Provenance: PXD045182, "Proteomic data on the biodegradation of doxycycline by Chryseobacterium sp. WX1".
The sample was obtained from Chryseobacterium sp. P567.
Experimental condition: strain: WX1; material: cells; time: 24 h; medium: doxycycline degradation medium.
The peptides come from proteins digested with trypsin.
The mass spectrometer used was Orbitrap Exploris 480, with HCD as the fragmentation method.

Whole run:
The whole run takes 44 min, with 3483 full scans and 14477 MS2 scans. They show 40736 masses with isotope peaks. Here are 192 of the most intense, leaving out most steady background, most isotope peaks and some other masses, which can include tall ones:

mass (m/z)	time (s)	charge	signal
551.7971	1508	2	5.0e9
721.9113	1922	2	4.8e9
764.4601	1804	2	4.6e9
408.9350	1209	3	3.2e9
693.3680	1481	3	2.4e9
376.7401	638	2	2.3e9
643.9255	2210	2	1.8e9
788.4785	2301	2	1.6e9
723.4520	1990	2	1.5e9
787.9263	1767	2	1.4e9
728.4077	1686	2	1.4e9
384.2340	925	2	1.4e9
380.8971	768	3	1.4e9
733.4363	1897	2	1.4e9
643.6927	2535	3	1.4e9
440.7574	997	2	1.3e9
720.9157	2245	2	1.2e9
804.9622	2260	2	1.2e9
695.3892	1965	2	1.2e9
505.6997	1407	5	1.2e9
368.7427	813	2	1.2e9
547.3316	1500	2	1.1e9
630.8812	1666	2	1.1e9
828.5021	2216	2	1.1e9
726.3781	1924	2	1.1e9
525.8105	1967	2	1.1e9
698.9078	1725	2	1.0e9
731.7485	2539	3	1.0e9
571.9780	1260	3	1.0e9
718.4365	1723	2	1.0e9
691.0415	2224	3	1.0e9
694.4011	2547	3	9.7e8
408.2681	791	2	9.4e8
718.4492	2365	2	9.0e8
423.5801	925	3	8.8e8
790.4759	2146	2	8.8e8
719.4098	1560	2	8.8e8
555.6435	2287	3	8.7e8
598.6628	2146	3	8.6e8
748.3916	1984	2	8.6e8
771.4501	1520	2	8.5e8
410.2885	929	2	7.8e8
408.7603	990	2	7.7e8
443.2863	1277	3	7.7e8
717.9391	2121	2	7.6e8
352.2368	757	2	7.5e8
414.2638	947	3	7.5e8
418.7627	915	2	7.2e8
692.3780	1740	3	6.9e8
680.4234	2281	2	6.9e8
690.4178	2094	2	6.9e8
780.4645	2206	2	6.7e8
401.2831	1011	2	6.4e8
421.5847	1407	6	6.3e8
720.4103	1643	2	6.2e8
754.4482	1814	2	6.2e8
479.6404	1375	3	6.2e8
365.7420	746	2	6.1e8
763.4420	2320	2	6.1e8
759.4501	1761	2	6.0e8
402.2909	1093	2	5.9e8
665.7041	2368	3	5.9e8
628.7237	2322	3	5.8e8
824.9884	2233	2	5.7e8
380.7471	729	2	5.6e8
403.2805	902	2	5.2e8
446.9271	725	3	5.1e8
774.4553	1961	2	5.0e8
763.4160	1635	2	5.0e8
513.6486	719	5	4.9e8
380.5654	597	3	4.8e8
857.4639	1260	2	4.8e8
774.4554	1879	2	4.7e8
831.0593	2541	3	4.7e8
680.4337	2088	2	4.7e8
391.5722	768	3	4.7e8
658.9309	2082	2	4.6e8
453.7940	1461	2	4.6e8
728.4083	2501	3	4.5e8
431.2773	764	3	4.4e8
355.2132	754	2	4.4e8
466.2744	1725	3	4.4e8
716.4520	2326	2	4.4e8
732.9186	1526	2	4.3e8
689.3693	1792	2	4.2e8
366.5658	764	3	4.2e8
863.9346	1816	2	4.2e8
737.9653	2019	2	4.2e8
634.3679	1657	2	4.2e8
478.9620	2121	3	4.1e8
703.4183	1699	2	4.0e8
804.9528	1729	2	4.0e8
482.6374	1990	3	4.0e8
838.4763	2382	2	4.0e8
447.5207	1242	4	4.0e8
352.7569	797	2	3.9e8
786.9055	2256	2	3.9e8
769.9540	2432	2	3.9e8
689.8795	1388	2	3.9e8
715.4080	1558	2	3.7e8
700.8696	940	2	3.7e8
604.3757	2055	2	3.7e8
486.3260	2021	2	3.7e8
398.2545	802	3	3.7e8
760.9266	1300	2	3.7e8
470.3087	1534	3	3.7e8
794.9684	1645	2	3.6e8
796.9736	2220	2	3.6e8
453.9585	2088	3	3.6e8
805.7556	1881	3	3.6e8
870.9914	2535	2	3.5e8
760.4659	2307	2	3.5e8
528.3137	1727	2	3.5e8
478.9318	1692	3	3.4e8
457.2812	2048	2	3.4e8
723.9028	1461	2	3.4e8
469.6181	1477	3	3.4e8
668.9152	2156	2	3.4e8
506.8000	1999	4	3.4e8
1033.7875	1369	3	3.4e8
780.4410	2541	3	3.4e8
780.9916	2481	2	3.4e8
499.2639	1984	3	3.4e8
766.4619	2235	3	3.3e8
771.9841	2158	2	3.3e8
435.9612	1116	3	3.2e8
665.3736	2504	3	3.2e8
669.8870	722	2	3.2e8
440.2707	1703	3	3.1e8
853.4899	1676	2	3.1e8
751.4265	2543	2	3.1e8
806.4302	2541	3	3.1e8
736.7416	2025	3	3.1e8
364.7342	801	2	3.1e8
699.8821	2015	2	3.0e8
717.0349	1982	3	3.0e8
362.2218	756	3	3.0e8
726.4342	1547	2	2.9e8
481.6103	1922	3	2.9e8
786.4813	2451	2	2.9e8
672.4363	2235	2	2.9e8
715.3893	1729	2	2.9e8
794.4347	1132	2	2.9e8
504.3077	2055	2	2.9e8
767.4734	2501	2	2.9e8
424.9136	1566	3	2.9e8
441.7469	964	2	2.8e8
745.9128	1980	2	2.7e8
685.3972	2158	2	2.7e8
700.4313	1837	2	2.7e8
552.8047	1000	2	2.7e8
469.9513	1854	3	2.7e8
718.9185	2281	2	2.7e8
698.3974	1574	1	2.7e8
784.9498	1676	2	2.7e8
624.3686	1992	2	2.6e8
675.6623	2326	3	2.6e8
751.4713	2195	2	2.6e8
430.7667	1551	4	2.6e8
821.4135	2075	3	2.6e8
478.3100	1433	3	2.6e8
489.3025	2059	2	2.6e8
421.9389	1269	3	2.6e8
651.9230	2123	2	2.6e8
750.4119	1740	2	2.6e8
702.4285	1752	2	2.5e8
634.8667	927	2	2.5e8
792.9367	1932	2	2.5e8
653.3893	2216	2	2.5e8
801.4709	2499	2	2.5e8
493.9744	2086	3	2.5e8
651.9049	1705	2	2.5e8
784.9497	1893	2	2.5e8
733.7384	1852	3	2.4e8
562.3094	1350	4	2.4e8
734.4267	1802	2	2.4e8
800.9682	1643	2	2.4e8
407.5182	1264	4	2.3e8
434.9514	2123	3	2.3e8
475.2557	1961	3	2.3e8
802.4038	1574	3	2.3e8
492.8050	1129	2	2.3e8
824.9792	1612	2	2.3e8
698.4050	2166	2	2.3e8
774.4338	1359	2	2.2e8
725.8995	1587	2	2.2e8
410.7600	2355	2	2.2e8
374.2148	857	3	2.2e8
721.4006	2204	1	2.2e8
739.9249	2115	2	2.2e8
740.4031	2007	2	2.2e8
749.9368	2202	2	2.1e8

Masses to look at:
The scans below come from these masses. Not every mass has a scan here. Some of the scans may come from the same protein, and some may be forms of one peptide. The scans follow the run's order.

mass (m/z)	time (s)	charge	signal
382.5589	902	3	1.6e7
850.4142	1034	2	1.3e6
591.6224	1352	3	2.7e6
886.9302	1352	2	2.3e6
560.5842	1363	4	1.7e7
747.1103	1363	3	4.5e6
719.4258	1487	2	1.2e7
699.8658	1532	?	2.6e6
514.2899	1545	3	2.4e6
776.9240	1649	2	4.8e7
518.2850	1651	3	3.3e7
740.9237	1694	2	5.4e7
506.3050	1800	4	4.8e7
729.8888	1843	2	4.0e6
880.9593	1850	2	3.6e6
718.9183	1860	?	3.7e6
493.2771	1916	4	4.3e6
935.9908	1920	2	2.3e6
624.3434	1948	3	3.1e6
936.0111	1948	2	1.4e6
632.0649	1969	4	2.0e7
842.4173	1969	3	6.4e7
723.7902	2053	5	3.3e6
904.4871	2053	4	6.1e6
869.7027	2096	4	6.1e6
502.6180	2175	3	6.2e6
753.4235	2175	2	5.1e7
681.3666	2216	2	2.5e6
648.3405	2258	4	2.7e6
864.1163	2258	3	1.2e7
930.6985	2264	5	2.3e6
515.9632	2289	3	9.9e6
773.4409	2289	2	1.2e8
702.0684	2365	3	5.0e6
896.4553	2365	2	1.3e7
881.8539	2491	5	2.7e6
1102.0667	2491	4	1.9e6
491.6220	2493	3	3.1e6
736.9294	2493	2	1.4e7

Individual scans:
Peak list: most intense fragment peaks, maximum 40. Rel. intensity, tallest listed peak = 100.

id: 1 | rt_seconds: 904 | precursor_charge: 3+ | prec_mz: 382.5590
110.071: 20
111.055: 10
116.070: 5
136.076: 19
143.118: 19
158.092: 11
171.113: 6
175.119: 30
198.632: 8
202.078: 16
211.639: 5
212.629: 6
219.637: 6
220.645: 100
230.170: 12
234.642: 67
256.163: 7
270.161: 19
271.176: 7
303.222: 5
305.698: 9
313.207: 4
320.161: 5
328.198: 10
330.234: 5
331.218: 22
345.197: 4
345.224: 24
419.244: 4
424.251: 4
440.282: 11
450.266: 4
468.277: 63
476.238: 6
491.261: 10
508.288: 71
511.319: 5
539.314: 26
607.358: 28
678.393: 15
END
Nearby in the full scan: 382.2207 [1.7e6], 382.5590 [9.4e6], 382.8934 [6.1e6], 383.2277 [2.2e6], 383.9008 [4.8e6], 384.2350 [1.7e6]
Interpretation: (+229.16)-THAVYGIR
Certainty: confident
Source protein: Ribonuclease R (rnr, A0A411DS81, Chryseobacterium indologenes)
Ions assigned: 110.071 = imm. H, 136.076 = imm. Y, 143.118 = internal-AV-CO, 158.092 = y1-NH3, 171.113 = internal-AV, 175.119 = y1, 230.170 = whole tag, 234.642 = b2++, 270.161 = b3++, 271.176 = y2-NH3, 303.222 = a1, 320.161 = internal-VYG, 328.198 = y3-NH3, 331.218 = b1, 345.224 = y3, 440.282 = a2, 450.266 = b2-H2O, 468.277 = b2, 491.261 = y4-NH3, 508.288 = y4, 511.319 = a3, 539.314 = b3, 607.358 = y5, 678.393 = y6

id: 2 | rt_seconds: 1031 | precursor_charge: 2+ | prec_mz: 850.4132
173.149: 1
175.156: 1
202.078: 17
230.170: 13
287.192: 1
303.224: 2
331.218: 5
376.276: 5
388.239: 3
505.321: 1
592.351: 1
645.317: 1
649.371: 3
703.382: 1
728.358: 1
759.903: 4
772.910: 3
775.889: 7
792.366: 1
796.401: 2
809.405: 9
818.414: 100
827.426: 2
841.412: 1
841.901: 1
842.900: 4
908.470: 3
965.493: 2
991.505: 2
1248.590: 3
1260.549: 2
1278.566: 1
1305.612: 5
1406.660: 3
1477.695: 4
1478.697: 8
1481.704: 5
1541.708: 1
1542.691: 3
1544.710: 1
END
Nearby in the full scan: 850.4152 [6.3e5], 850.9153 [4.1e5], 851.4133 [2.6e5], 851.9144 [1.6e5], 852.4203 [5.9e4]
Interpretation: (+229.16)-TGPC(+57.02)M(+15.99)VC(+57.02)GSEK(+229.16)
Certainty: confident
Source protein: NAD(P)H-dependent oxidoreductase subunit E (EU348_14195, A0A411DPP5, Chryseobacterium indologenes)
Ions assigned: 230.170 = whole tag, 303.224 = a1, 331.218 = b1, 376.276 = y1, 388.239 = b2, 505.321 = y2, 592.351 = y3, 645.317 = b4, 649.371 = y4, 728.358 = b5-CH4SO, 792.366 = b5, 809.405 = y5, 818.414 = parent-CH4SO++, 827.426 = b6-CH4SO, 841.412 = parent-H2O++, 841.901 = parent-NH3++, 908.470 = y6, 991.505 = y7-CH4SO, 1248.590 = y9-CH4SO, 1260.549 = b10-CH4SO, 1305.612 = y10-CH4SO

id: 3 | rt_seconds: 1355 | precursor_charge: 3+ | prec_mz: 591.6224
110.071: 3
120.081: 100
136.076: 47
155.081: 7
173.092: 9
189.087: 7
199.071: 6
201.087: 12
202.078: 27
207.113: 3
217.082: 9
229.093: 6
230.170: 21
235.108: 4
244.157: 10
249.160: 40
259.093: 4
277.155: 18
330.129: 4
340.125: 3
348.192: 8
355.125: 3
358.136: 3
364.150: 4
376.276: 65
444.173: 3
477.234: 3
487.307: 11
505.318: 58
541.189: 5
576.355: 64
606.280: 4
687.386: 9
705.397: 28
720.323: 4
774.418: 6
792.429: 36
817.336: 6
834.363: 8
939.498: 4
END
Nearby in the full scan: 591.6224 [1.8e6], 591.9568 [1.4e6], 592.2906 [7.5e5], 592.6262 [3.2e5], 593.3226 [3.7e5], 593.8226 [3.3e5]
Interpretation: LYAEENNFSEAEK(+229.16)
Certainty: confident
Source protein: Tetratricopeptide repeat protein (EU348_00025, A0A411DH07, Chryseobacterium indologenes)
Ions assigned: 120.081 = imm. F, 136.076 = imm. Y, 173.092 = internal-AE-CO, 189.087 = internal-SE-CO, 199.071 = internal-SE-H2O, 201.087 = internal-AE, 207.113 = internal-YA-CO, 217.082 = internal-SE, 229.093 = internal-NN, 230.170 = whole tag, 235.108 = internal-YA, 244.157 = y2-H2O++, 249.160 = a2, 259.093 = internal-EE, 277.155 = b2, 330.129 = internal-AEE, 340.125 = internal-ENN-H2O, 348.192 = b3, 358.136 = internal-ENN, 364.150 = internal-YAE, 376.276 = y1, 444.173 = internal-AEEN, 477.234 = b4, 487.307 = y2-H2O, 505.318 = y2, 576.355 = y3, 606.280 = b5, 687.386 = y4-H2O, 705.397 = y4, 720.323 = b6, 774.418 = y5-H2O, 792.429 = y5, 817.336 = b7-NH3, 834.363 = b7, 939.498 = y6

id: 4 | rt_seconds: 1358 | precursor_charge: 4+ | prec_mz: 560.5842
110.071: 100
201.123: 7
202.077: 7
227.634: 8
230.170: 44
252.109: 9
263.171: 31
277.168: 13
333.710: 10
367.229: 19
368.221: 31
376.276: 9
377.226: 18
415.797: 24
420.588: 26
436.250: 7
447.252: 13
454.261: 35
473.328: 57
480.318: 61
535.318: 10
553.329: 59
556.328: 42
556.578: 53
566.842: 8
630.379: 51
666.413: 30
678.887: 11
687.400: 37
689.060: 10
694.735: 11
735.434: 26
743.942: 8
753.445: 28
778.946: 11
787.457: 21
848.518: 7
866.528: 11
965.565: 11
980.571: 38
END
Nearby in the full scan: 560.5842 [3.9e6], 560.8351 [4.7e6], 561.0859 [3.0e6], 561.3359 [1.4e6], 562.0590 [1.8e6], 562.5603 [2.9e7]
Interpretation: (+229.16)-HSVISLNHYEK(+229.16)PK(+229.16)
Certainty: confident
Source protein: 2Fe-2S iron-sulfur cluster binding domain-containing protein (EU348_14180, A0A411DPI6, Chryseobacterium indologenes)
Ions assigned: 110.071 = imm. H, 201.123 = internal-IS, 227.634 = b2++, 230.170 = whole tag, 252.109 = internal-NH, 277.168 = b3++, 333.710 = b4++, 367.229 = b1, 368.221 = b5-H2O++, 376.276 = y1, 377.226 = b5++, 415.797 = y3++, 420.588 = y6+++, 436.250 = b2-H2O, 454.261 = b2, 473.328 = y2, 480.318 = y4++, 535.318 = b3-H2O, 553.329 = b3, 556.328 = parent-NH3++++, 556.578 = parent-NH3++++ M+1, 630.379 = y6++, 666.413 = b4, 678.887 = y7-NH3++, 687.400 = y7++, 735.434 = b5-H2O, 743.942 = y8++, 753.445 = b5, 778.946 = y9-NH3++, 787.457 = y9++, 848.518 = b6-H2O, 866.528 = b6, 980.571 = b7

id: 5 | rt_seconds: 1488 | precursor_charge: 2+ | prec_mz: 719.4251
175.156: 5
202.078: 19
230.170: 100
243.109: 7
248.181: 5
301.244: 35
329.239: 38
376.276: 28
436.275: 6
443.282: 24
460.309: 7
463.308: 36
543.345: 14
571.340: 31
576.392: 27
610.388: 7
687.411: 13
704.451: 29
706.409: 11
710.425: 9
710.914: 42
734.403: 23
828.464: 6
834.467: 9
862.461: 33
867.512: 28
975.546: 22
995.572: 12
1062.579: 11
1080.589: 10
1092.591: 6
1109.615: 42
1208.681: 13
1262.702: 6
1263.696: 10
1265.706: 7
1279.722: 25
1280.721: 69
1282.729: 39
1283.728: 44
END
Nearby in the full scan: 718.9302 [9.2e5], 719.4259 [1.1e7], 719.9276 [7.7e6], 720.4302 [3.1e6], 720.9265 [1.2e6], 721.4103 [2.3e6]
Interpretation: (+229.16)-VNQYQLSK(+229.16)
Certainty: confident
Source protein: Tetratricopeptide repeat protein (EU348_00025, A0A411DH07, Chryseobacterium indologenes)
Ions assigned: 230.170 = whole tag, 243.109 = internal-NQ, 301.244 = a1, 329.239 = b1, 376.276 = y1, 443.282 = b2, 463.308 = y2, 543.345 = a3, 571.340 = b3, 576.392 = y3, 704.451 = y4, 706.409 = a4, 710.425 = parent-H2O++, 710.914 = parent-NH3++, 734.403 = b4, 834.467 = a5, 862.461 = b5, 867.512 = y5, 975.546 = b6, 995.572 = y6, 1062.579 = b7, 1092.591 = y7-NH3, 1109.615 = y7

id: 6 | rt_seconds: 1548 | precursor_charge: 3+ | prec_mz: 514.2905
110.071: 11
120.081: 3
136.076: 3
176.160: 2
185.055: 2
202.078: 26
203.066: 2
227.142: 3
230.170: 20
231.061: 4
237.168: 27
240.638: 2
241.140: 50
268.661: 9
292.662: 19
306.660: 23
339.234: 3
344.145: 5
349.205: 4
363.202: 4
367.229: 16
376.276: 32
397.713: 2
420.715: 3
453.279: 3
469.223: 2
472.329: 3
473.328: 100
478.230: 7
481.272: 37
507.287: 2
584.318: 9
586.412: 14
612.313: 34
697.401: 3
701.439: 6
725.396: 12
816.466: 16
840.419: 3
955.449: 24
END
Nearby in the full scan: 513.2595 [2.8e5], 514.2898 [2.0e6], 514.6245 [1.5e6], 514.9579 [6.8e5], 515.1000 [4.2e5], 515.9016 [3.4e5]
Interpretation: (+229.16)-HNMLN(+0.98)DLPK(+229.16)
Certainty: confident
Source protein: Alpha/beta hydrolase (EG352_14450, A0A1Z3W5W8, Chryseobacterium indologenes)
Ions assigned: 110.071 = imm. H, 203.066 = internal-N(+0.98)D-CO, 230.170 = whole tag, 231.061 = internal-N(+0.98)D, 237.168 = y2++, 241.140 = b2++, 306.660 = b3++, 339.234 = a1, 344.145 = internal-LN(+0.98)D, 363.202 = b4++, 367.229 = b1, 376.276 = y1, 420.715 = b5++, 453.279 = a2, 469.223 = b6-H2O++, 473.328 = y2, 478.230 = b6++, 481.272 = b2, 584.318 = a3, 586.412 = y3, 612.313 = b3, 697.401 = a4, 701.439 = y4, 725.396 = b4, 816.466 = y5, 840.419 = b5, 955.449 = b6

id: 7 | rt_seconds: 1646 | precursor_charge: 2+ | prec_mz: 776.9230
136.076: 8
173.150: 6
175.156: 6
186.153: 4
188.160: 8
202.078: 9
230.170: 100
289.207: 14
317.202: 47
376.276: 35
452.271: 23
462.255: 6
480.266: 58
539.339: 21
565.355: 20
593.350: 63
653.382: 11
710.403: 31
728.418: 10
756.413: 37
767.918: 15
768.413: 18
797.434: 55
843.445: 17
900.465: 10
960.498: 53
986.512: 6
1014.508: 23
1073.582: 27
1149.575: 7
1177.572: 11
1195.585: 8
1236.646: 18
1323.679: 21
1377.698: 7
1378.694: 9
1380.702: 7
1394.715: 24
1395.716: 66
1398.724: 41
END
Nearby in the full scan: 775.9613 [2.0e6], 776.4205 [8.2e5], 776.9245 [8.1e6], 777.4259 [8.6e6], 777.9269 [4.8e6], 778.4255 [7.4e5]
Interpretation: (+229.16)-SYLYSGNYK(+229.16)
Certainty: confident
Source protein: Tetratricopeptide repeat protein (EU348_00025, A0A411DH07, Chryseobacterium indologenes)
Ions assigned: 136.076 = imm. Y, 230.170 = whole tag, 289.207 = a1, 317.202 = b1, 376.276 = y1, 452.271 = a2, 462.255 = b2-H2O, 480.266 = b2, 539.339 = y2, 565.355 = a3, 593.350 = b3, 653.382 = y3, 710.403 = y4, 728.418 = a4, 756.413 = b4, 767.918 = parent-H2O++, 768.413 = parent-NH3++, 797.434 = y5, 843.445 = b5, 900.465 = b6, 960.498 = y6, 986.512 = a7, 1014.508 = b7, 1073.582 = y7, 1149.575 = a8, 1177.572 = b8, 1236.646 = y8

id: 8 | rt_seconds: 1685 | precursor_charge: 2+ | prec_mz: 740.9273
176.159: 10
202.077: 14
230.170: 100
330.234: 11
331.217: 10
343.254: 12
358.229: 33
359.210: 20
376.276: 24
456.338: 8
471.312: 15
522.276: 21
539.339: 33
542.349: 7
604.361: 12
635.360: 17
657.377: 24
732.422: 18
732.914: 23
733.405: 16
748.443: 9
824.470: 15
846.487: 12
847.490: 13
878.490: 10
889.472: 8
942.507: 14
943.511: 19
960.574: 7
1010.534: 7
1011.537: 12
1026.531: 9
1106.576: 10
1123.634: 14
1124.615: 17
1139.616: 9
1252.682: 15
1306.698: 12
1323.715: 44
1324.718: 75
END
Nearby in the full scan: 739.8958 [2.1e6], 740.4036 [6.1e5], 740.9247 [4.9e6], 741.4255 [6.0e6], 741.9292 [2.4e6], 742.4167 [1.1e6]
Interpretation: (+229.16)-QIADGIDYK(+229.16)
Certainty: likely
Source protein: Ribonuclease R (rnr, A0A411DS81, Chryseobacterium indologenes), if the peptide is right
Ions assigned: 230.170 = whole tag, 330.234 = a1, 358.229 = b1, 376.276 = y1, 471.312 = b2, 539.339 = y2, 542.349 = b3, 657.377 = b4, 824.470 = y5, 942.507 = b7, 1010.534 = y7

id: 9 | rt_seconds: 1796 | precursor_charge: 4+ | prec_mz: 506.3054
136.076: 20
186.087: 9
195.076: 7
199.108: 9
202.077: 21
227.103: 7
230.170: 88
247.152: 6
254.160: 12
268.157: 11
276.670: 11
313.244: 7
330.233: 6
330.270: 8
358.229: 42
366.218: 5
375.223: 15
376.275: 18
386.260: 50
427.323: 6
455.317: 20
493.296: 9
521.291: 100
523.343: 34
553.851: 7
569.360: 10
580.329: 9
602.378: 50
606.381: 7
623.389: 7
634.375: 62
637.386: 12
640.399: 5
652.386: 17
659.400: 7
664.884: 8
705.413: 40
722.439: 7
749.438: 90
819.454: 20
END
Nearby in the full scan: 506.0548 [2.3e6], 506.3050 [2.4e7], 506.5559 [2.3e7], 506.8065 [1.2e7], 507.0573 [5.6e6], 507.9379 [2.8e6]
Interpretation: (+229.16)-QYLANPK(+229.16)PEFK(+229.16)
Certainty: confident
Source protein: a variant or close relative of Tetratricopeptide repeat protein (EU348_00025, A0A411DH07, Chryseobacterium indologenes)
Ions assigned: 136.076 = imm. Y, 186.087 = internal-AN, 199.108 = internal-PE-CO, 227.103 = internal-PE, 230.170 = whole tag, 330.233 = a1, 358.229 = b1, 366.218 = y4-H2O++, 375.223 = y4++, 376.275 = y1, 427.323 = internal-PK(+229.16)-CO, 455.317 = internal-PK(+229.16), 493.296 = a2, 521.291 = b2, 523.343 = y2, 553.851 = y5++, 569.360 = internal-NPK(+229.16), 602.378 = y6++, 606.381 = a3, 634.375 = b3, 637.386 = b7++, 640.399 = internal-ANPK(+229.16), 652.386 = y3, 659.400 = y7++, 705.413 = b4, 749.438 = y4, 819.454 = b5

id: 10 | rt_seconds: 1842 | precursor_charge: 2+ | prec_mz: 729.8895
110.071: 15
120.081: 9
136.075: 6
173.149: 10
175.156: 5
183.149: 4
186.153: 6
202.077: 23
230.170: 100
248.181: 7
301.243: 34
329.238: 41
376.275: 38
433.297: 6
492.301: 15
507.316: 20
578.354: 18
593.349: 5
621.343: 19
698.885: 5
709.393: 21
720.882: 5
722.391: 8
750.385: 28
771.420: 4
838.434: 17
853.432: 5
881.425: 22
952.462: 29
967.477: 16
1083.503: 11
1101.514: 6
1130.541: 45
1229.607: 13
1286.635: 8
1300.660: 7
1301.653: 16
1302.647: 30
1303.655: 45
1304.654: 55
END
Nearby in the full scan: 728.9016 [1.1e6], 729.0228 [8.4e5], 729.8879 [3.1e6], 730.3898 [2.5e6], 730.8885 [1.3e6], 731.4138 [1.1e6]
Interpretation: (+229.16)-VYEEMAMK(+229.16)
Certainty: confident
Source protein: Glucosidase (EU348_14800, A0A411DPU0, Chryseobacterium indologenes)
Ions assigned: 136.075 = imm. Y, 230.170 = whole tag, 301.243 = a1, 329.238 = b1, 376.275 = y1, 492.301 = b2, 507.316 = y2, 578.354 = y3, 593.349 = a3, 621.343 = b3, 709.393 = y4, 720.882 = parent-H2O++, 722.391 = a4, 750.385 = b4, 838.434 = y5, 853.432 = a5, 881.425 = b5, 952.462 = b6, 967.477 = y6, 1083.503 = b7, 1130.541 = y7

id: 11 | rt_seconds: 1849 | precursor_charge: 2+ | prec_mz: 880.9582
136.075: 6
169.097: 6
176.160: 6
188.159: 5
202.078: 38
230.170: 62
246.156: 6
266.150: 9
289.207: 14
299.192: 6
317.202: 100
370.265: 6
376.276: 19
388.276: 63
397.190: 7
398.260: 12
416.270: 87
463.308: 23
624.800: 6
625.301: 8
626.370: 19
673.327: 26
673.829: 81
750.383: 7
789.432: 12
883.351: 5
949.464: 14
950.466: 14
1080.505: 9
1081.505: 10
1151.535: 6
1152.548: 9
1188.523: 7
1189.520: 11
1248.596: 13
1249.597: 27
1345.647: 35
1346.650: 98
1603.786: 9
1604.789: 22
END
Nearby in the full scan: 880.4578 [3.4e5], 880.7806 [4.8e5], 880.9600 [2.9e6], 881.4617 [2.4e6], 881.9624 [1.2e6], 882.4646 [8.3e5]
Interpretation: (+229.16)-SVPPAMC(+57.02)YYSK(+229.16)
Certainty: confident
Source protein: 2Fe-2S iron-sulfur cluster binding domain-containing protein (EU348_14180, A0A411DPI6, Chryseobacterium indologenes)
Ions assigned: 136.075 = imm. Y, 169.097 = internal-PA, 230.170 = whole tag, 266.150 = internal-PPA, 289.207 = a1, 317.202 = b1, 376.276 = y1, 388.276 = a2, 397.190 = internal-PPAM, 398.260 = b2-H2O, 416.270 = b2, 463.308 = y2, 624.800 = y8++, 625.301 = y8++ M+1, 626.370 = y3, 673.327 = y9++, 789.432 = y4, 949.464 = y5, 950.466 = y5 M+1, 1080.505 = y6, 1081.505 = y6 M+1, 1151.535 = y7, 1248.596 = y8, 1345.647 = y9

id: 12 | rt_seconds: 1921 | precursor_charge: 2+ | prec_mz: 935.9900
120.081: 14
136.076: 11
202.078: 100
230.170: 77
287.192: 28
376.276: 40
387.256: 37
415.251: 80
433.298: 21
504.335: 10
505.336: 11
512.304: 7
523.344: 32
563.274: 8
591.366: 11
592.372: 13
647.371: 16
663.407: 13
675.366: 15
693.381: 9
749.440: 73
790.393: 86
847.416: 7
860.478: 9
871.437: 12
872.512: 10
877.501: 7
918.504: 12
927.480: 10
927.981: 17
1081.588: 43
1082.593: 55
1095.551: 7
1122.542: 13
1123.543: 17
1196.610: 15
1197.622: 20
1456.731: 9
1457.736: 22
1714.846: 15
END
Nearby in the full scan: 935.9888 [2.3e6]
Interpretation: (+229.16)-GQPYN(+0.98)GFQPEFK(+229.16)
Certainty: confident
Source protein: TonB-dependent receptor (EG352_10160, A0AAD0YWA3, Chryseobacterium indologenes)
Ions assigned: 120.081 = imm. F, 136.076 = imm. Y, 230.170 = whole tag, 287.192 = b1, 376.276 = y1, 387.256 = a2, 415.251 = b2, 505.336 = y2-H2O, 512.304 = b3, 523.344 = y2, 647.371 = a4, 675.366 = b4, 749.440 = y4, 790.393 = b5, 847.416 = b6, 860.478 = y5-NH3, 877.501 = y5, 927.480 = parent-NH3++, 927.981 = parent-NH3++ M+1, 1081.588 = y7, 1082.593 = y7 M+1, 1122.542 = b8, 1123.543 = b8 M+1, 1196.610 = y8, 1197.622 = y8 M+1, 1456.731 = y10

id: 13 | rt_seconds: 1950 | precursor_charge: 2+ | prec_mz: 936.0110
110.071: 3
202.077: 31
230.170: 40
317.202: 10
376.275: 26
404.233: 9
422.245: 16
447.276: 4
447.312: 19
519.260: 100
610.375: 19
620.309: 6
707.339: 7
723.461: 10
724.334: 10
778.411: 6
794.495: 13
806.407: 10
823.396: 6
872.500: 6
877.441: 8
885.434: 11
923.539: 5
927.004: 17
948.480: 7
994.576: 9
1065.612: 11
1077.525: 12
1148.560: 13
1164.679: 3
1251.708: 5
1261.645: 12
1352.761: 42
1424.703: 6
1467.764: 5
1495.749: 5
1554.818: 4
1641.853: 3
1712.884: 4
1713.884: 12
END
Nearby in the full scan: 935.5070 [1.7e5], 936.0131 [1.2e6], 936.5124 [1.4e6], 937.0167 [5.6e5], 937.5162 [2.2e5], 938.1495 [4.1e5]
Interpretation: (+229.16)-SSN(+0.98)TSVAAEALYAK(+229.16)
Certainty: confident
Source protein: Tetratricopeptide repeat protein (EU348_00025, A0A411DH07, Chryseobacterium indologenes)
Ions assigned: 230.170 = whole tag, 317.202 = b1, 376.275 = y1, 404.233 = b2, 447.312 = y2, 519.260 = b3, 610.375 = y3, 620.309 = b4, 707.339 = b5, 723.461 = y4, 778.411 = a6, 794.495 = y5, 806.407 = b6, 877.441 = b7, 923.539 = y6, 927.004 = parent-H2O++, 948.480 = b8, 994.576 = y7, 1065.612 = y8, 1077.525 = b9, 1148.560 = b10, 1164.679 = y9, 1251.708 = y10, 1261.645 = b11, 1352.761 = y11, 1424.703 = b12, 1495.749 = b13, 1554.818 = y13

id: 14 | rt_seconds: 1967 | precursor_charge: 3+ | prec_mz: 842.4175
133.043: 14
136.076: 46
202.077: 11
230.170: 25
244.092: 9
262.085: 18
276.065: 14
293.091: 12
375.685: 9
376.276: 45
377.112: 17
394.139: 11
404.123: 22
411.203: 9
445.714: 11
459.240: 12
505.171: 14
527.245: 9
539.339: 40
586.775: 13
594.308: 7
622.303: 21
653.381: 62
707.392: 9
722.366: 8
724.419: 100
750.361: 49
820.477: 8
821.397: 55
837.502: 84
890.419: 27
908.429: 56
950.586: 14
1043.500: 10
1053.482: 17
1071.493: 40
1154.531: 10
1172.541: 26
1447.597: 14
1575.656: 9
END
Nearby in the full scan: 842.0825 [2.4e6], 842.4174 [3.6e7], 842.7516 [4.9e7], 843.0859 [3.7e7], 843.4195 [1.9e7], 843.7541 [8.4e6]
Interpretation: (+229.16)-DNYQASYTC(+57.02)DQIIANYK(+229.16)
Certainty: confident
Source protein: Tetratricopeptide repeat protein (EU348_00025, A0A411DH07, Chryseobacterium indologenes)
Ions assigned: 133.043 = imm. C(cam), 136.076 = imm. Y, 230.170 = whole tag, 244.092 = internal-DQ, 262.085 = internal-TC(+57.02), 276.065 = internal-C(+57.02)D, 376.276 = y1, 377.112 = internal-TC(+57.02)D, 404.123 = internal-C(+57.02)DQ, 459.240 = b2, 505.171 = internal-TC(+57.02)DQ, 539.339 = y2, 594.308 = a3, 622.303 = b3, 653.381 = y3, 707.392 = y4-NH3, 722.366 = a4, 724.419 = y4, 750.361 = b4, 820.477 = y5-NH3, 821.397 = b5, 837.502 = y5, 890.419 = b6-H2O, 908.429 = b6, 950.586 = y6, 1043.500 = a7, 1053.482 = b7-H2O, 1071.493 = b7, 1154.531 = b8-H2O, 1172.541 = b8, 1447.597 = b10, 1575.656 = b11

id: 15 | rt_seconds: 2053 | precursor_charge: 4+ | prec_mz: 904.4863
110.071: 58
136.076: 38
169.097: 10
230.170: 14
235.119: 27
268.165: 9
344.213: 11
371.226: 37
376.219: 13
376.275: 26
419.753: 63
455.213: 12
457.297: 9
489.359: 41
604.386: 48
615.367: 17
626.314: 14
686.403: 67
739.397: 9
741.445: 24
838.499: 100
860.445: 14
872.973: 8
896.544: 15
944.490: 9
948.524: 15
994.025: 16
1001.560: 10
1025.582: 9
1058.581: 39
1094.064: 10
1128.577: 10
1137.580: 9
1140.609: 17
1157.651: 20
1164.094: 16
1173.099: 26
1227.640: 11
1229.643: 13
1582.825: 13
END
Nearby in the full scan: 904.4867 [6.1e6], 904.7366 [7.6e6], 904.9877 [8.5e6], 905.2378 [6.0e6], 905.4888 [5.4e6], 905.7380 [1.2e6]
Interpretation: (+229.16)-NLGTAPIEDSINQHPAVAESAIVGYPHDIK(+229.16)
Certainty: confident
Source protein: Acetate--CoA ligase (acs, A0A411DN85, Chryseobacterium indologenes)
Ions assigned: 110.071 = imm. H, 136.076 = imm. Y, 169.097 = internal-AP, 230.170 = whole tag, 235.119 = internal-HP, 268.165 = internal-PAV, 344.213 = b1, 371.226 = y4++, 376.275 = y1, 419.753 = y5++, 455.213 = internal-PIED, 457.297 = b2, 489.359 = y2, 604.386 = y3, 615.367 = b4, 686.403 = b5, 741.445 = y4, 838.499 = y5, 860.445 = b14++, 896.544 = b7, 944.490 = b16++, 948.524 = y16++, 994.025 = b17++, 1001.560 = y6, 1025.582 = b8, 1058.581 = y7, 1094.064 = b19++, 1128.577 = b20-H2O++, 1137.580 = b20++, 1140.609 = b9, 1157.651 = y8, 1164.094 = b21-H2O++, 1173.099 = b21++, 1227.640 = b10, 1229.643 = b22++, 1582.825 = b13

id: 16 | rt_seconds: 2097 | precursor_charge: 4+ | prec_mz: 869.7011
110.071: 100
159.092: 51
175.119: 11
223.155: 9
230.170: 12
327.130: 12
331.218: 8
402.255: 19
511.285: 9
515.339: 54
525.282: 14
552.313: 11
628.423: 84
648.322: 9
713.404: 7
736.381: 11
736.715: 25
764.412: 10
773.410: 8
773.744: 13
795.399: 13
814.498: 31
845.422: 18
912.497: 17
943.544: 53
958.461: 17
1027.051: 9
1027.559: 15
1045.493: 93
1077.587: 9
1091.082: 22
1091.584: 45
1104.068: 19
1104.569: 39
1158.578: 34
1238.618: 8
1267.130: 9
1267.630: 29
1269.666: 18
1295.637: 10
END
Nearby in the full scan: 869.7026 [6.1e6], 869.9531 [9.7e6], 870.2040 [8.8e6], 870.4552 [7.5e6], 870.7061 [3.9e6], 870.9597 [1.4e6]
Interpretation: (+229.16)-TAIIWEPNDPK(+229.16)EEAQHISYNELYTR
Certainty: confident
Source protein: Acetate--CoA ligase (acs, A0A411DN85, Chryseobacterium indologenes)
Ions assigned: 110.071 = imm. H, 159.092 = imm. W, 175.119 = y1, 230.170 = whole tag, 327.130 = internal-PND, 331.218 = b1, 402.255 = b2, 515.339 = b3, 552.313 = y4, 628.423 = b4, 648.322 = y10++, 713.404 = internal-PK(+229.16)EE, 736.381 = y16+++, 736.715 = y16+++ M+1, 773.410 = b16+++, 773.744 = b16+++ M+1, 795.399 = y6, 814.498 = b5, 912.497 = internal-PK(+229.16)EEAQ, 943.544 = b6, 958.461 = y7, 1027.051 = b14++, 1027.559 = b14++ M+1, 1045.493 = y8, 1091.082 = b15++, 1091.584 = b15++ M+1, 1104.068 = y16++, 1104.569 = y16++ M+1, 1158.578 = y9, 1267.130 = y19++, 1269.666 = b9, 1295.637 = y10

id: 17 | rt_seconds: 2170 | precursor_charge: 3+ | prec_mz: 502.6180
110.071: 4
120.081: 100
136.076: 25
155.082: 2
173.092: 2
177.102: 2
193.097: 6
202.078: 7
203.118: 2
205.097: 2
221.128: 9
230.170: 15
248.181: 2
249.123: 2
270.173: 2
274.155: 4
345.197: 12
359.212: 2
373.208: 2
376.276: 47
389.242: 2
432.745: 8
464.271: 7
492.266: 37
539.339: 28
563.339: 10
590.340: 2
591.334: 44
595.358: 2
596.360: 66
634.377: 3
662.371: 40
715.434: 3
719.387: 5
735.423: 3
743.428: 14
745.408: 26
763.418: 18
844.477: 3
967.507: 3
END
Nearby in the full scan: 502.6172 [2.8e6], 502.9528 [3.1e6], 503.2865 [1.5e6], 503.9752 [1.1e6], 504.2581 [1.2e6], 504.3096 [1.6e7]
Interpretation: (+229.16)-DFVATFGYK(+229.16)
Certainty: confident
Source protein: Ribonuclease R (rnr, A0A411DS81, Chryseobacterium indologenes)
Ions assigned: 120.081 = imm. F, 136.076 = imm. Y, 155.082 = internal-AT-H2O, 173.092 = internal-AT, 177.102 = internal-FG-CO, 205.097 = internal-FG, 221.128 = internal-TF-CO, 230.170 = whole tag, 249.123 = internal-TF, 270.173 = y2++, 345.197 = b1, 376.276 = y1, 464.271 = a2, 492.266 = b2, 539.339 = y2, 563.339 = a3, 591.334 = b3, 596.360 = y3, 634.377 = a4, 662.371 = b4, 735.423 = a5, 743.428 = y4, 745.408 = b5-H2O, 763.418 = b5, 844.477 = y5, 967.507 = b7

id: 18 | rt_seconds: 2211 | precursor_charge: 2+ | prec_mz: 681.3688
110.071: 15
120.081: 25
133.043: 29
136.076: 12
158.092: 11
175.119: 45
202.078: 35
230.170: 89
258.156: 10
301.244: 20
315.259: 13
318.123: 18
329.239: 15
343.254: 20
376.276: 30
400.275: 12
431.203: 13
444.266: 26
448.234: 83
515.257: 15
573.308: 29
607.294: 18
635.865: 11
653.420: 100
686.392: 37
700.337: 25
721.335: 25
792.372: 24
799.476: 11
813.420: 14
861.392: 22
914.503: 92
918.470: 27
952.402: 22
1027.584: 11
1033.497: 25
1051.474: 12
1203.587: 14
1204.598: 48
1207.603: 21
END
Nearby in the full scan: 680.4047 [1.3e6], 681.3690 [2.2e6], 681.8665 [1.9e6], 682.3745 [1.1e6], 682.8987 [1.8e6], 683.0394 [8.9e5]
Interpretation: (+229.16)-VDEILDLC(+57.02)R
Certainty: confident
Source protein: NAD(P)H-dependent oxidoreductase subunit E (EU348_14195, A0A411DPP5, Chryseobacterium indologenes)
Ions assigned: 133.043 = imm. C(cam), 158.092 = y1-NH3, 175.119 = y1, 230.170 = whole tag, 301.244 = a1, 318.123 = y2-NH3, 329.239 = b1, 431.203 = y3-NH3, 444.266 = b2, 448.234 = y3, 573.308 = b3, 686.392 = b4, 799.476 = b5, 914.503 = b6, 918.470 = y7, 1027.584 = b7, 1033.497 = y8
Looks chimeric with: (+229.16)-FDDNAC(+57.02)VLLNAAGEM(+15.99)R (3+), giving 607.294 = b3, 721.335 = b4, 792.372 = b5, 952.402 = b6, 1051.474 = b7

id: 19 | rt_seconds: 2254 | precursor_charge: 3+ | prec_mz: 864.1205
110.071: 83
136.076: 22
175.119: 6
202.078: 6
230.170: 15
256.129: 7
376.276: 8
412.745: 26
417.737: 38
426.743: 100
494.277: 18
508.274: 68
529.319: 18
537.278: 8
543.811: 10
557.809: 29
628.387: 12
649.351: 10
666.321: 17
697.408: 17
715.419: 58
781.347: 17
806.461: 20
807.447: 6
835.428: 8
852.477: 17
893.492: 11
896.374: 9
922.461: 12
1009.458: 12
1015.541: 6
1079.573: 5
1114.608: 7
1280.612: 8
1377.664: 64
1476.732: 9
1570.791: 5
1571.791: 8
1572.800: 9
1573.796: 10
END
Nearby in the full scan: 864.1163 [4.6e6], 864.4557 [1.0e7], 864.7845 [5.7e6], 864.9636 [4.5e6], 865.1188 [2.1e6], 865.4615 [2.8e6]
Interpretation: (+229.16)-IADVSHYVVPGTILDDEAYQR
Certainty: confident
Source protein: Ribonuclease R (rnr, A0A411DS81, Chryseobacterium indologenes)
Ions assigned: 110.071 = imm. H, 136.076 = imm. Y, 175.119 = y1, 230.170 = whole tag, 256.129 = internal-PGT, 417.737 = b6-H2O++, 426.743 = b6++, 508.274 = b7++, 529.319 = b3, 537.278 = y4, 557.809 = b8++, 628.387 = b4, 666.321 = y5, 697.408 = b5-H2O, 715.419 = b5, 781.347 = y6, 852.477 = b6, 896.374 = y7, 1009.458 = y8, 1015.541 = b7, 1114.608 = b8, 1280.612 = y11, 1377.664 = y12, 1476.732 = y13

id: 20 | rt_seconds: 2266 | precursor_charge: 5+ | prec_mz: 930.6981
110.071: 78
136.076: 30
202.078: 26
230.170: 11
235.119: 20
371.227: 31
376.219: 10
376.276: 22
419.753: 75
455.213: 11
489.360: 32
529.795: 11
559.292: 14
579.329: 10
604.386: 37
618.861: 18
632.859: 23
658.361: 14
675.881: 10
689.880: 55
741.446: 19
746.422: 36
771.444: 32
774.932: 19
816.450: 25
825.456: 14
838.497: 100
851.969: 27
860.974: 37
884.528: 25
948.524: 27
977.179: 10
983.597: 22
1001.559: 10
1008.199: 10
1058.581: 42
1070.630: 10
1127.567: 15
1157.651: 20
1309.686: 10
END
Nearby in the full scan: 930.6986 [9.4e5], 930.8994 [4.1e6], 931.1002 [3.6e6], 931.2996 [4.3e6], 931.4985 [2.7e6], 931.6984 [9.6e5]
Against scan 15, the neutral mass is about 1034.54 Da heavier. Shared peaks include scan 15's y4, y4++, y5, y5++, y6, y7, y8 and y16++.
Interpretation: (+229.16)-VDDVIIVSGHNLGTAPIEDSINQHPAVAESAIVGYPHDIK(+229.16)
Certainty: confident
Source protein: Acetate--CoA ligase (acs, A0A411DN85, Chryseobacterium indologenes)
Ions assigned: 110.071 = imm. H, 136.076 = imm. Y, 230.170 = whole tag, 235.119 = internal-HP, 371.227 = y4++, 376.276 = y1, 419.753 = y5++, 455.213 = internal-PIED, 489.360 = y2, 529.795 = y7++, 559.292 = b3, 579.329 = y8++, 604.386 = y3, 632.859 = b10++, 658.361 = b4, 689.880 = b11++, 741.446 = y4, 746.422 = b12++, 771.444 = b5, 774.932 = b13++, 816.450 = b14-H2O++, 825.456 = b14++, 838.497 = y5, 851.969 = b15-H2O++, 860.974 = b15++, 884.528 = b6, 948.524 = y16++, 977.179 = y25+++, 983.597 = b7, 1001.559 = y6, 1058.581 = y7, 1070.630 = b8, 1157.651 = y8

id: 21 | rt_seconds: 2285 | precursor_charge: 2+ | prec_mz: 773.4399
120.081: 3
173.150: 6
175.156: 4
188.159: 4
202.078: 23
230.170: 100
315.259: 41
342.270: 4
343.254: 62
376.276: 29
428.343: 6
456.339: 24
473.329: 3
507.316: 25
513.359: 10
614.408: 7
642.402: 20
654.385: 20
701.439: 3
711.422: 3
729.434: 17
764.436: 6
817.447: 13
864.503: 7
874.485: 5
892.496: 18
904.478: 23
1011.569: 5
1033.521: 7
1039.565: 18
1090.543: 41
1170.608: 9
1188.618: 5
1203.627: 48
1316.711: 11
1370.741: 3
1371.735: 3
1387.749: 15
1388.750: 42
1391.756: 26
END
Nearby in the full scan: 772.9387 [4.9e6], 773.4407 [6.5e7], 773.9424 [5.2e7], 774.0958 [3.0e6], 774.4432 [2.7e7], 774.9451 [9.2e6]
Interpretation: (+229.16)-IIGESYFMK(+229.16)
Certainty: confident
Source protein: Tetratricopeptide repeat protein (EU348_00025, A0A411DH07, Chryseobacterium indologenes)
Ions assigned: 120.081 = imm. F, 230.170 = whole tag, 315.259 = a1, 343.254 = b1, 376.276 = y1, 428.343 = a2, 456.339 = b2, 507.316 = y2, 513.359 = b3, 614.408 = a4, 642.402 = b4, 654.385 = y3, 701.439 = a5, 711.422 = b5-H2O, 729.434 = b5, 764.436 = parent-H2O++, 817.447 = y4, 864.503 = a6, 874.485 = b6-H2O, 892.496 = b6, 904.478 = y5, 1011.569 = a7, 1033.521 = y6, 1039.565 = b7, 1090.543 = y7, 1170.608 = b8, 1203.627 = y8

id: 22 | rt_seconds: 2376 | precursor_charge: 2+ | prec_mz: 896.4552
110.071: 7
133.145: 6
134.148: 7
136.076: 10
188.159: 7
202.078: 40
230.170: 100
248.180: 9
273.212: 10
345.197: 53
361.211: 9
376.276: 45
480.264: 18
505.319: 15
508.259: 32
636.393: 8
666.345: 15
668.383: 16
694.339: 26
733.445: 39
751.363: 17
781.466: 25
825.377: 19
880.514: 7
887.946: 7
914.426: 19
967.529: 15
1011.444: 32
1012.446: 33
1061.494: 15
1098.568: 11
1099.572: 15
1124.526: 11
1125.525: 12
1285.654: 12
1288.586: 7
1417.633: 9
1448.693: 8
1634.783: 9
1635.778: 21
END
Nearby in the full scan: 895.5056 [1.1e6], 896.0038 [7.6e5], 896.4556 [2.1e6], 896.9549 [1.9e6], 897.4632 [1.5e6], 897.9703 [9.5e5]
Interpretation: (+229.16)-DYWMADLYEK(+229.16)
Certainty: confident
Source protein: Acetate--CoA ligase (acs, A0A411DN85, Chryseobacterium indologenes)
Ions assigned: 136.076 = imm. Y, 230.170 = whole tag, 345.197 = b1, 376.276 = y1, 480.264 = a2, 505.319 = y2, 508.259 = b2, 666.345 = a3, 668.383 = y3, 694.339 = b3, 781.466 = y4, 825.377 = b4, 887.946 = parent-NH3++, 967.529 = y6, 1011.444 = b6, 1012.446 = b6 M+1, 1098.568 = y7, 1124.526 = b7, 1125.525 = b7 M+1

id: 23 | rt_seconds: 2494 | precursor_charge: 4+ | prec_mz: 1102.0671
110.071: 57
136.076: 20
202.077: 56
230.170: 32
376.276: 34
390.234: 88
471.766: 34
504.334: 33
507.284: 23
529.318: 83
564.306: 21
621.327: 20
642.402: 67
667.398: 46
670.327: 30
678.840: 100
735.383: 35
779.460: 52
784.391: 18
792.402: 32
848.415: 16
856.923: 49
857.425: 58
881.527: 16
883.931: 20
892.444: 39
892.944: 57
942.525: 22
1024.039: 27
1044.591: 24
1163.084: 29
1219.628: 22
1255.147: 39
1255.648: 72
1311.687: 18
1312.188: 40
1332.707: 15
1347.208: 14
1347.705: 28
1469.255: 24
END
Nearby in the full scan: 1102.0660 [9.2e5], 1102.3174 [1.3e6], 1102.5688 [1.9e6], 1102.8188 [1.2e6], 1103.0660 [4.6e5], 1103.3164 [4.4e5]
Interpretation: (+229.16)-LADIHYANNDLNEAIAIYDK(+229.16)NEDATDYTLYQK(+229.16)
Certainty: confident
Source protein: Tetratricopeptide repeat protein (EU348_00025, A0A411DH07, Chryseobacterium indologenes)
Ions assigned: 110.071 = imm. H, 136.076 = imm. Y, 230.170 = whole tag, 376.276 = y1, 390.234 = b5++, 471.766 = b6++, 504.334 = y2, 507.284 = b7++, 529.318 = b3, 564.306 = b8++, 621.327 = b9++, 642.402 = b4, 667.398 = y3, 670.327 = b10-NH3++, 678.840 = b10++, 735.383 = b11++, 779.460 = b5, 792.402 = b12++, 848.415 = b13-NH3++, 856.923 = b13++, 857.425 = b13++ M+1, 881.527 = y5, 883.931 = b14-NH3++, 892.444 = b14++, 892.944 = b14++ M+1, 942.525 = b6, 1024.039 = y13++, 1044.591 = y6, 1163.084 = y15++, 1219.628 = y16++, 1255.147 = y17++, 1255.648 = y17++ M+1, 1311.687 = y18++, 1312.188 = y18++ M+1, 1347.208 = y19++, 1347.705 = y19++ M+1

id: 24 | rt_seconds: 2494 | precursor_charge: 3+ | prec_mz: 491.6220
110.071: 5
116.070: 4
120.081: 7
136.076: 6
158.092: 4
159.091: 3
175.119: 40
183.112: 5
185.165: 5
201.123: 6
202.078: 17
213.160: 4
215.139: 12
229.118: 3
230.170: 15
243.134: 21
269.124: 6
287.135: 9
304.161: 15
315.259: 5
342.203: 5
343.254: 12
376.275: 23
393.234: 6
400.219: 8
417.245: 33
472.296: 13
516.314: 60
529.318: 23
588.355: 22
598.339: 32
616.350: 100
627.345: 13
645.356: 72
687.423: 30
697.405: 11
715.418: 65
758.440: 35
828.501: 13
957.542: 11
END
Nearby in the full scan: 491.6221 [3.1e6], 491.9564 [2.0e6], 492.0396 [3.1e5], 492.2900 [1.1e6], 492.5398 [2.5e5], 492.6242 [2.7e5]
Interpretation: (+229.16)-LEGSVLEVLER
Certainty: confident
Source protein: Ribonuclease R (rnr, A0A411DS81, Chryseobacterium indologenes)
Ions assigned: 158.092 = y1-NH3, 175.119 = y1, 185.165 = internal-VL-CO, 201.123 = internal-EV-CO, 213.160 = internal-VL, 215.139 = internal-LE-CO, 229.118 = internal-EV, 230.170 = whole tag, 243.134 = internal-LE, 287.135 = y2-NH3, 304.161 = y2, 315.259 = a1, 342.203 = internal-VLE, 343.254 = b1, 400.219 = y3-NH3, 417.245 = y3, 472.296 = b2, 516.314 = y4, 529.318 = b3, 588.355 = a4, 598.339 = b4-H2O, 616.350 = b4, 627.345 = y5-H2O, 645.356 = y5, 687.423 = a5, 697.405 = b5-H2O, 715.418 = b5, 758.440 = y6, 828.501 = b6, 957.542 = b7

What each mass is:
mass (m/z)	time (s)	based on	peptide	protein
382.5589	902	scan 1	(+229.16)-THAVYGIR	rnr
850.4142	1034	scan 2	(+229.16)-TGPC(+57.02)M(+15.99)VC(+57.02)GSEK(+229.16)	NAD(P)H-dependent oxidoreductase subunit E (A0A411DPP5)
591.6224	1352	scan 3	LYAEENNFSEAEK(+229.16)	Tetratricopeptide repeat protein (A0A411DH07)
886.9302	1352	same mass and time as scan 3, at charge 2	LYAEENNFSEAEK(+229.16)	Tetratricopeptide repeat protein (A0A411DH07)
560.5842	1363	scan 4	(+229.16)-HSVISLNHYEK(+229.16)PK(+229.16)	2Fe-2S iron-sulfur cluster binding domain-containing protein (A0A411DPI6)
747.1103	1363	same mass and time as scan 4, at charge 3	(+229.16)-HSVISLNHYEK(+229.16)PK(+229.16)	2Fe-2S iron-sulfur cluster binding domain-containing protein (A0A411DPI6)
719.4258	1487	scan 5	(+229.16)-VNQYQLSK(+229.16)	Tetratricopeptide repeat protein (A0A411DH07)
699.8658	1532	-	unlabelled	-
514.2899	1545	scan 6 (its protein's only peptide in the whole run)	(+229.16)-HNMLN(+0.98)DLPK(+229.16)	Alpha/beta hydrolase (A0A1Z3W5W8) (rests on one peptide)
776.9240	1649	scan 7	(+229.16)-SYLYSGNYK(+229.16)	Tetratricopeptide repeat protein (A0A411DH07)
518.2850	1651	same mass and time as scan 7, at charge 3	(+229.16)-SYLYSGNYK(+229.16)	Tetratricopeptide repeat protein (A0A411DH07)
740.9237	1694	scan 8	(+229.16)-QIADGIDYK(+229.16) (uncertain)	rnr, if the peptide is right
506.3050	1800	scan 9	(+229.16)-QYLANPK(+229.16)PEFK(+229.16)	a variant or close relative of Tetratricopeptide repeat protein (A0A411DH07)
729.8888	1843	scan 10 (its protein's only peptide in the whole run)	(+229.16)-VYEEMAMK(+229.16)	Glucosidase (A0A411DPU0) (rests on one peptide)
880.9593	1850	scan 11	(+229.16)-SVPPAMC(+57.02)YYSK(+229.16)	2Fe-2S iron-sulfur cluster binding domain-containing protein (A0A411DPI6)
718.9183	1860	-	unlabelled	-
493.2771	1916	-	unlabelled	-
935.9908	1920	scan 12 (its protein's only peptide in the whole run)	(+229.16)-GQPYN(+0.98)GFQPEFK(+229.16)	TonB-dependent receptor (A0AAD0YWA3) (rests on one peptide)
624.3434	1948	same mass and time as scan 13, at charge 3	(+229.16)-SSN(+0.98)TSVAAEALYAK(+229.16)	Tetratricopeptide repeat protein (A0A411DH07)
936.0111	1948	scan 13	(+229.16)-SSN(+0.98)TSVAAEALYAK(+229.16)	Tetratricopeptide repeat protein (A0A411DH07)
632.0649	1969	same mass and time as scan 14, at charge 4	(+229.16)-DNYQASYTC(+57.02)DQIIANYK(+229.16)	Tetratricopeptide repeat protein (A0A411DH07)
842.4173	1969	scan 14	(+229.16)-DNYQASYTC(+57.02)DQIIANYK(+229.16)	Tetratricopeptide repeat protein (A0A411DH07)
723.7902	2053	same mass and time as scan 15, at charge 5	(+229.16)-NLGTAPIEDSINQHPAVAESAIVGYPHDIK(+229.16)	acs
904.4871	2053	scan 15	(+229.16)-NLGTAPIEDSINQHPAVAESAIVGYPHDIK(+229.16)	acs
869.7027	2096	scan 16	(+229.16)-TAIIWEPNDPK(+229.16)EEAQHISYNELYTR	acs
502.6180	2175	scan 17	(+229.16)-DFVATFGYK(+229.16)	rnr
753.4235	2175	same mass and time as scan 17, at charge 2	(+229.16)-DFVATFGYK(+229.16)	rnr
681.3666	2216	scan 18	(+229.16)-VDEILDLC(+57.02)R	NAD(P)H-dependent oxidoreductase subunit E (A0A411DPP5)
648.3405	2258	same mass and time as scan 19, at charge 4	(+229.16)-IADVSHYVVPGTILDDEAYQR	rnr
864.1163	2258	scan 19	(+229.16)-IADVSHYVVPGTILDDEAYQR	rnr
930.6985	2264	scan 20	(+229.16)-VDDVIIVSGHNLGTAPIEDSINQHPAVAESAIVGYPHDIK(+229.16)	acs
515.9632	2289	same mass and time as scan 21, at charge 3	(+229.16)-IIGESYFMK(+229.16)	Tetratricopeptide repeat protein (A0A411DH07)
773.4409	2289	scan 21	(+229.16)-IIGESYFMK(+229.16)	Tetratricopeptide repeat protein (A0A411DH07)
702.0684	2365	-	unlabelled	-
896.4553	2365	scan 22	(+229.16)-DYWMADLYEK(+229.16)	acs
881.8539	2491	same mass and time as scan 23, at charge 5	(+229.16)-LADIHYANNDLNEAIAIYDK(+229.16)NEDATDYTLYQK(+229.16)	Tetratricopeptide repeat protein (A0A411DH07)
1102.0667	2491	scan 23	(+229.16)-LADIHYANNDLNEAIAIYDK(+229.16)NEDATDYTLYQK(+229.16)	Tetratricopeptide repeat protein (A0A411DH07)
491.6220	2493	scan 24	(+229.16)-LEGSVLEVLER	rnr
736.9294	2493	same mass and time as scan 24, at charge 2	(+229.16)-LEGSVLEVLER	rnr

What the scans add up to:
- Scans 1, 17, 19 and 24: 4 peptides of Ribonuclease R (rnr, A0A411DS81, Chryseobacterium indologenes). These scans cover residues 137-147, 301-321, 501-509 and 645-652 of its 683 residues. Scan 8 may belong here too.
- Scans 2 and 18: 2 peptides of NAD(P)H-dependent oxidoreductase subunit E (EU348_14195, A0A411DPP5, Chryseobacterium indologenes). These scans cover residues 90-100 and 154-162 of its 169 residues.
- Scans 3, 5, 7, 9, 13, 14, 21 and 23: 8 peptides of Tetratricopeptide repeat protein (EU348_00025, A0A411DH07, Chryseobacterium indologenes) or of its close relatives.
- Scans 4 and 11: 2 peptides of 2Fe-2S iron-sulfur cluster binding domain-containing protein (EU348_14180, A0A411DPI6, Chryseobacterium indologenes). These scans cover residues 36-46 and 300-312 of its 332 residues.
- Scans 15, 16, 20 and 22: 4 peptides of Acetate--CoA ligase (acs, A0A411DN85, Chryseobacterium indologenes). These scans cover residues 80-104, 220-229 and 503-542 of its 635 residues.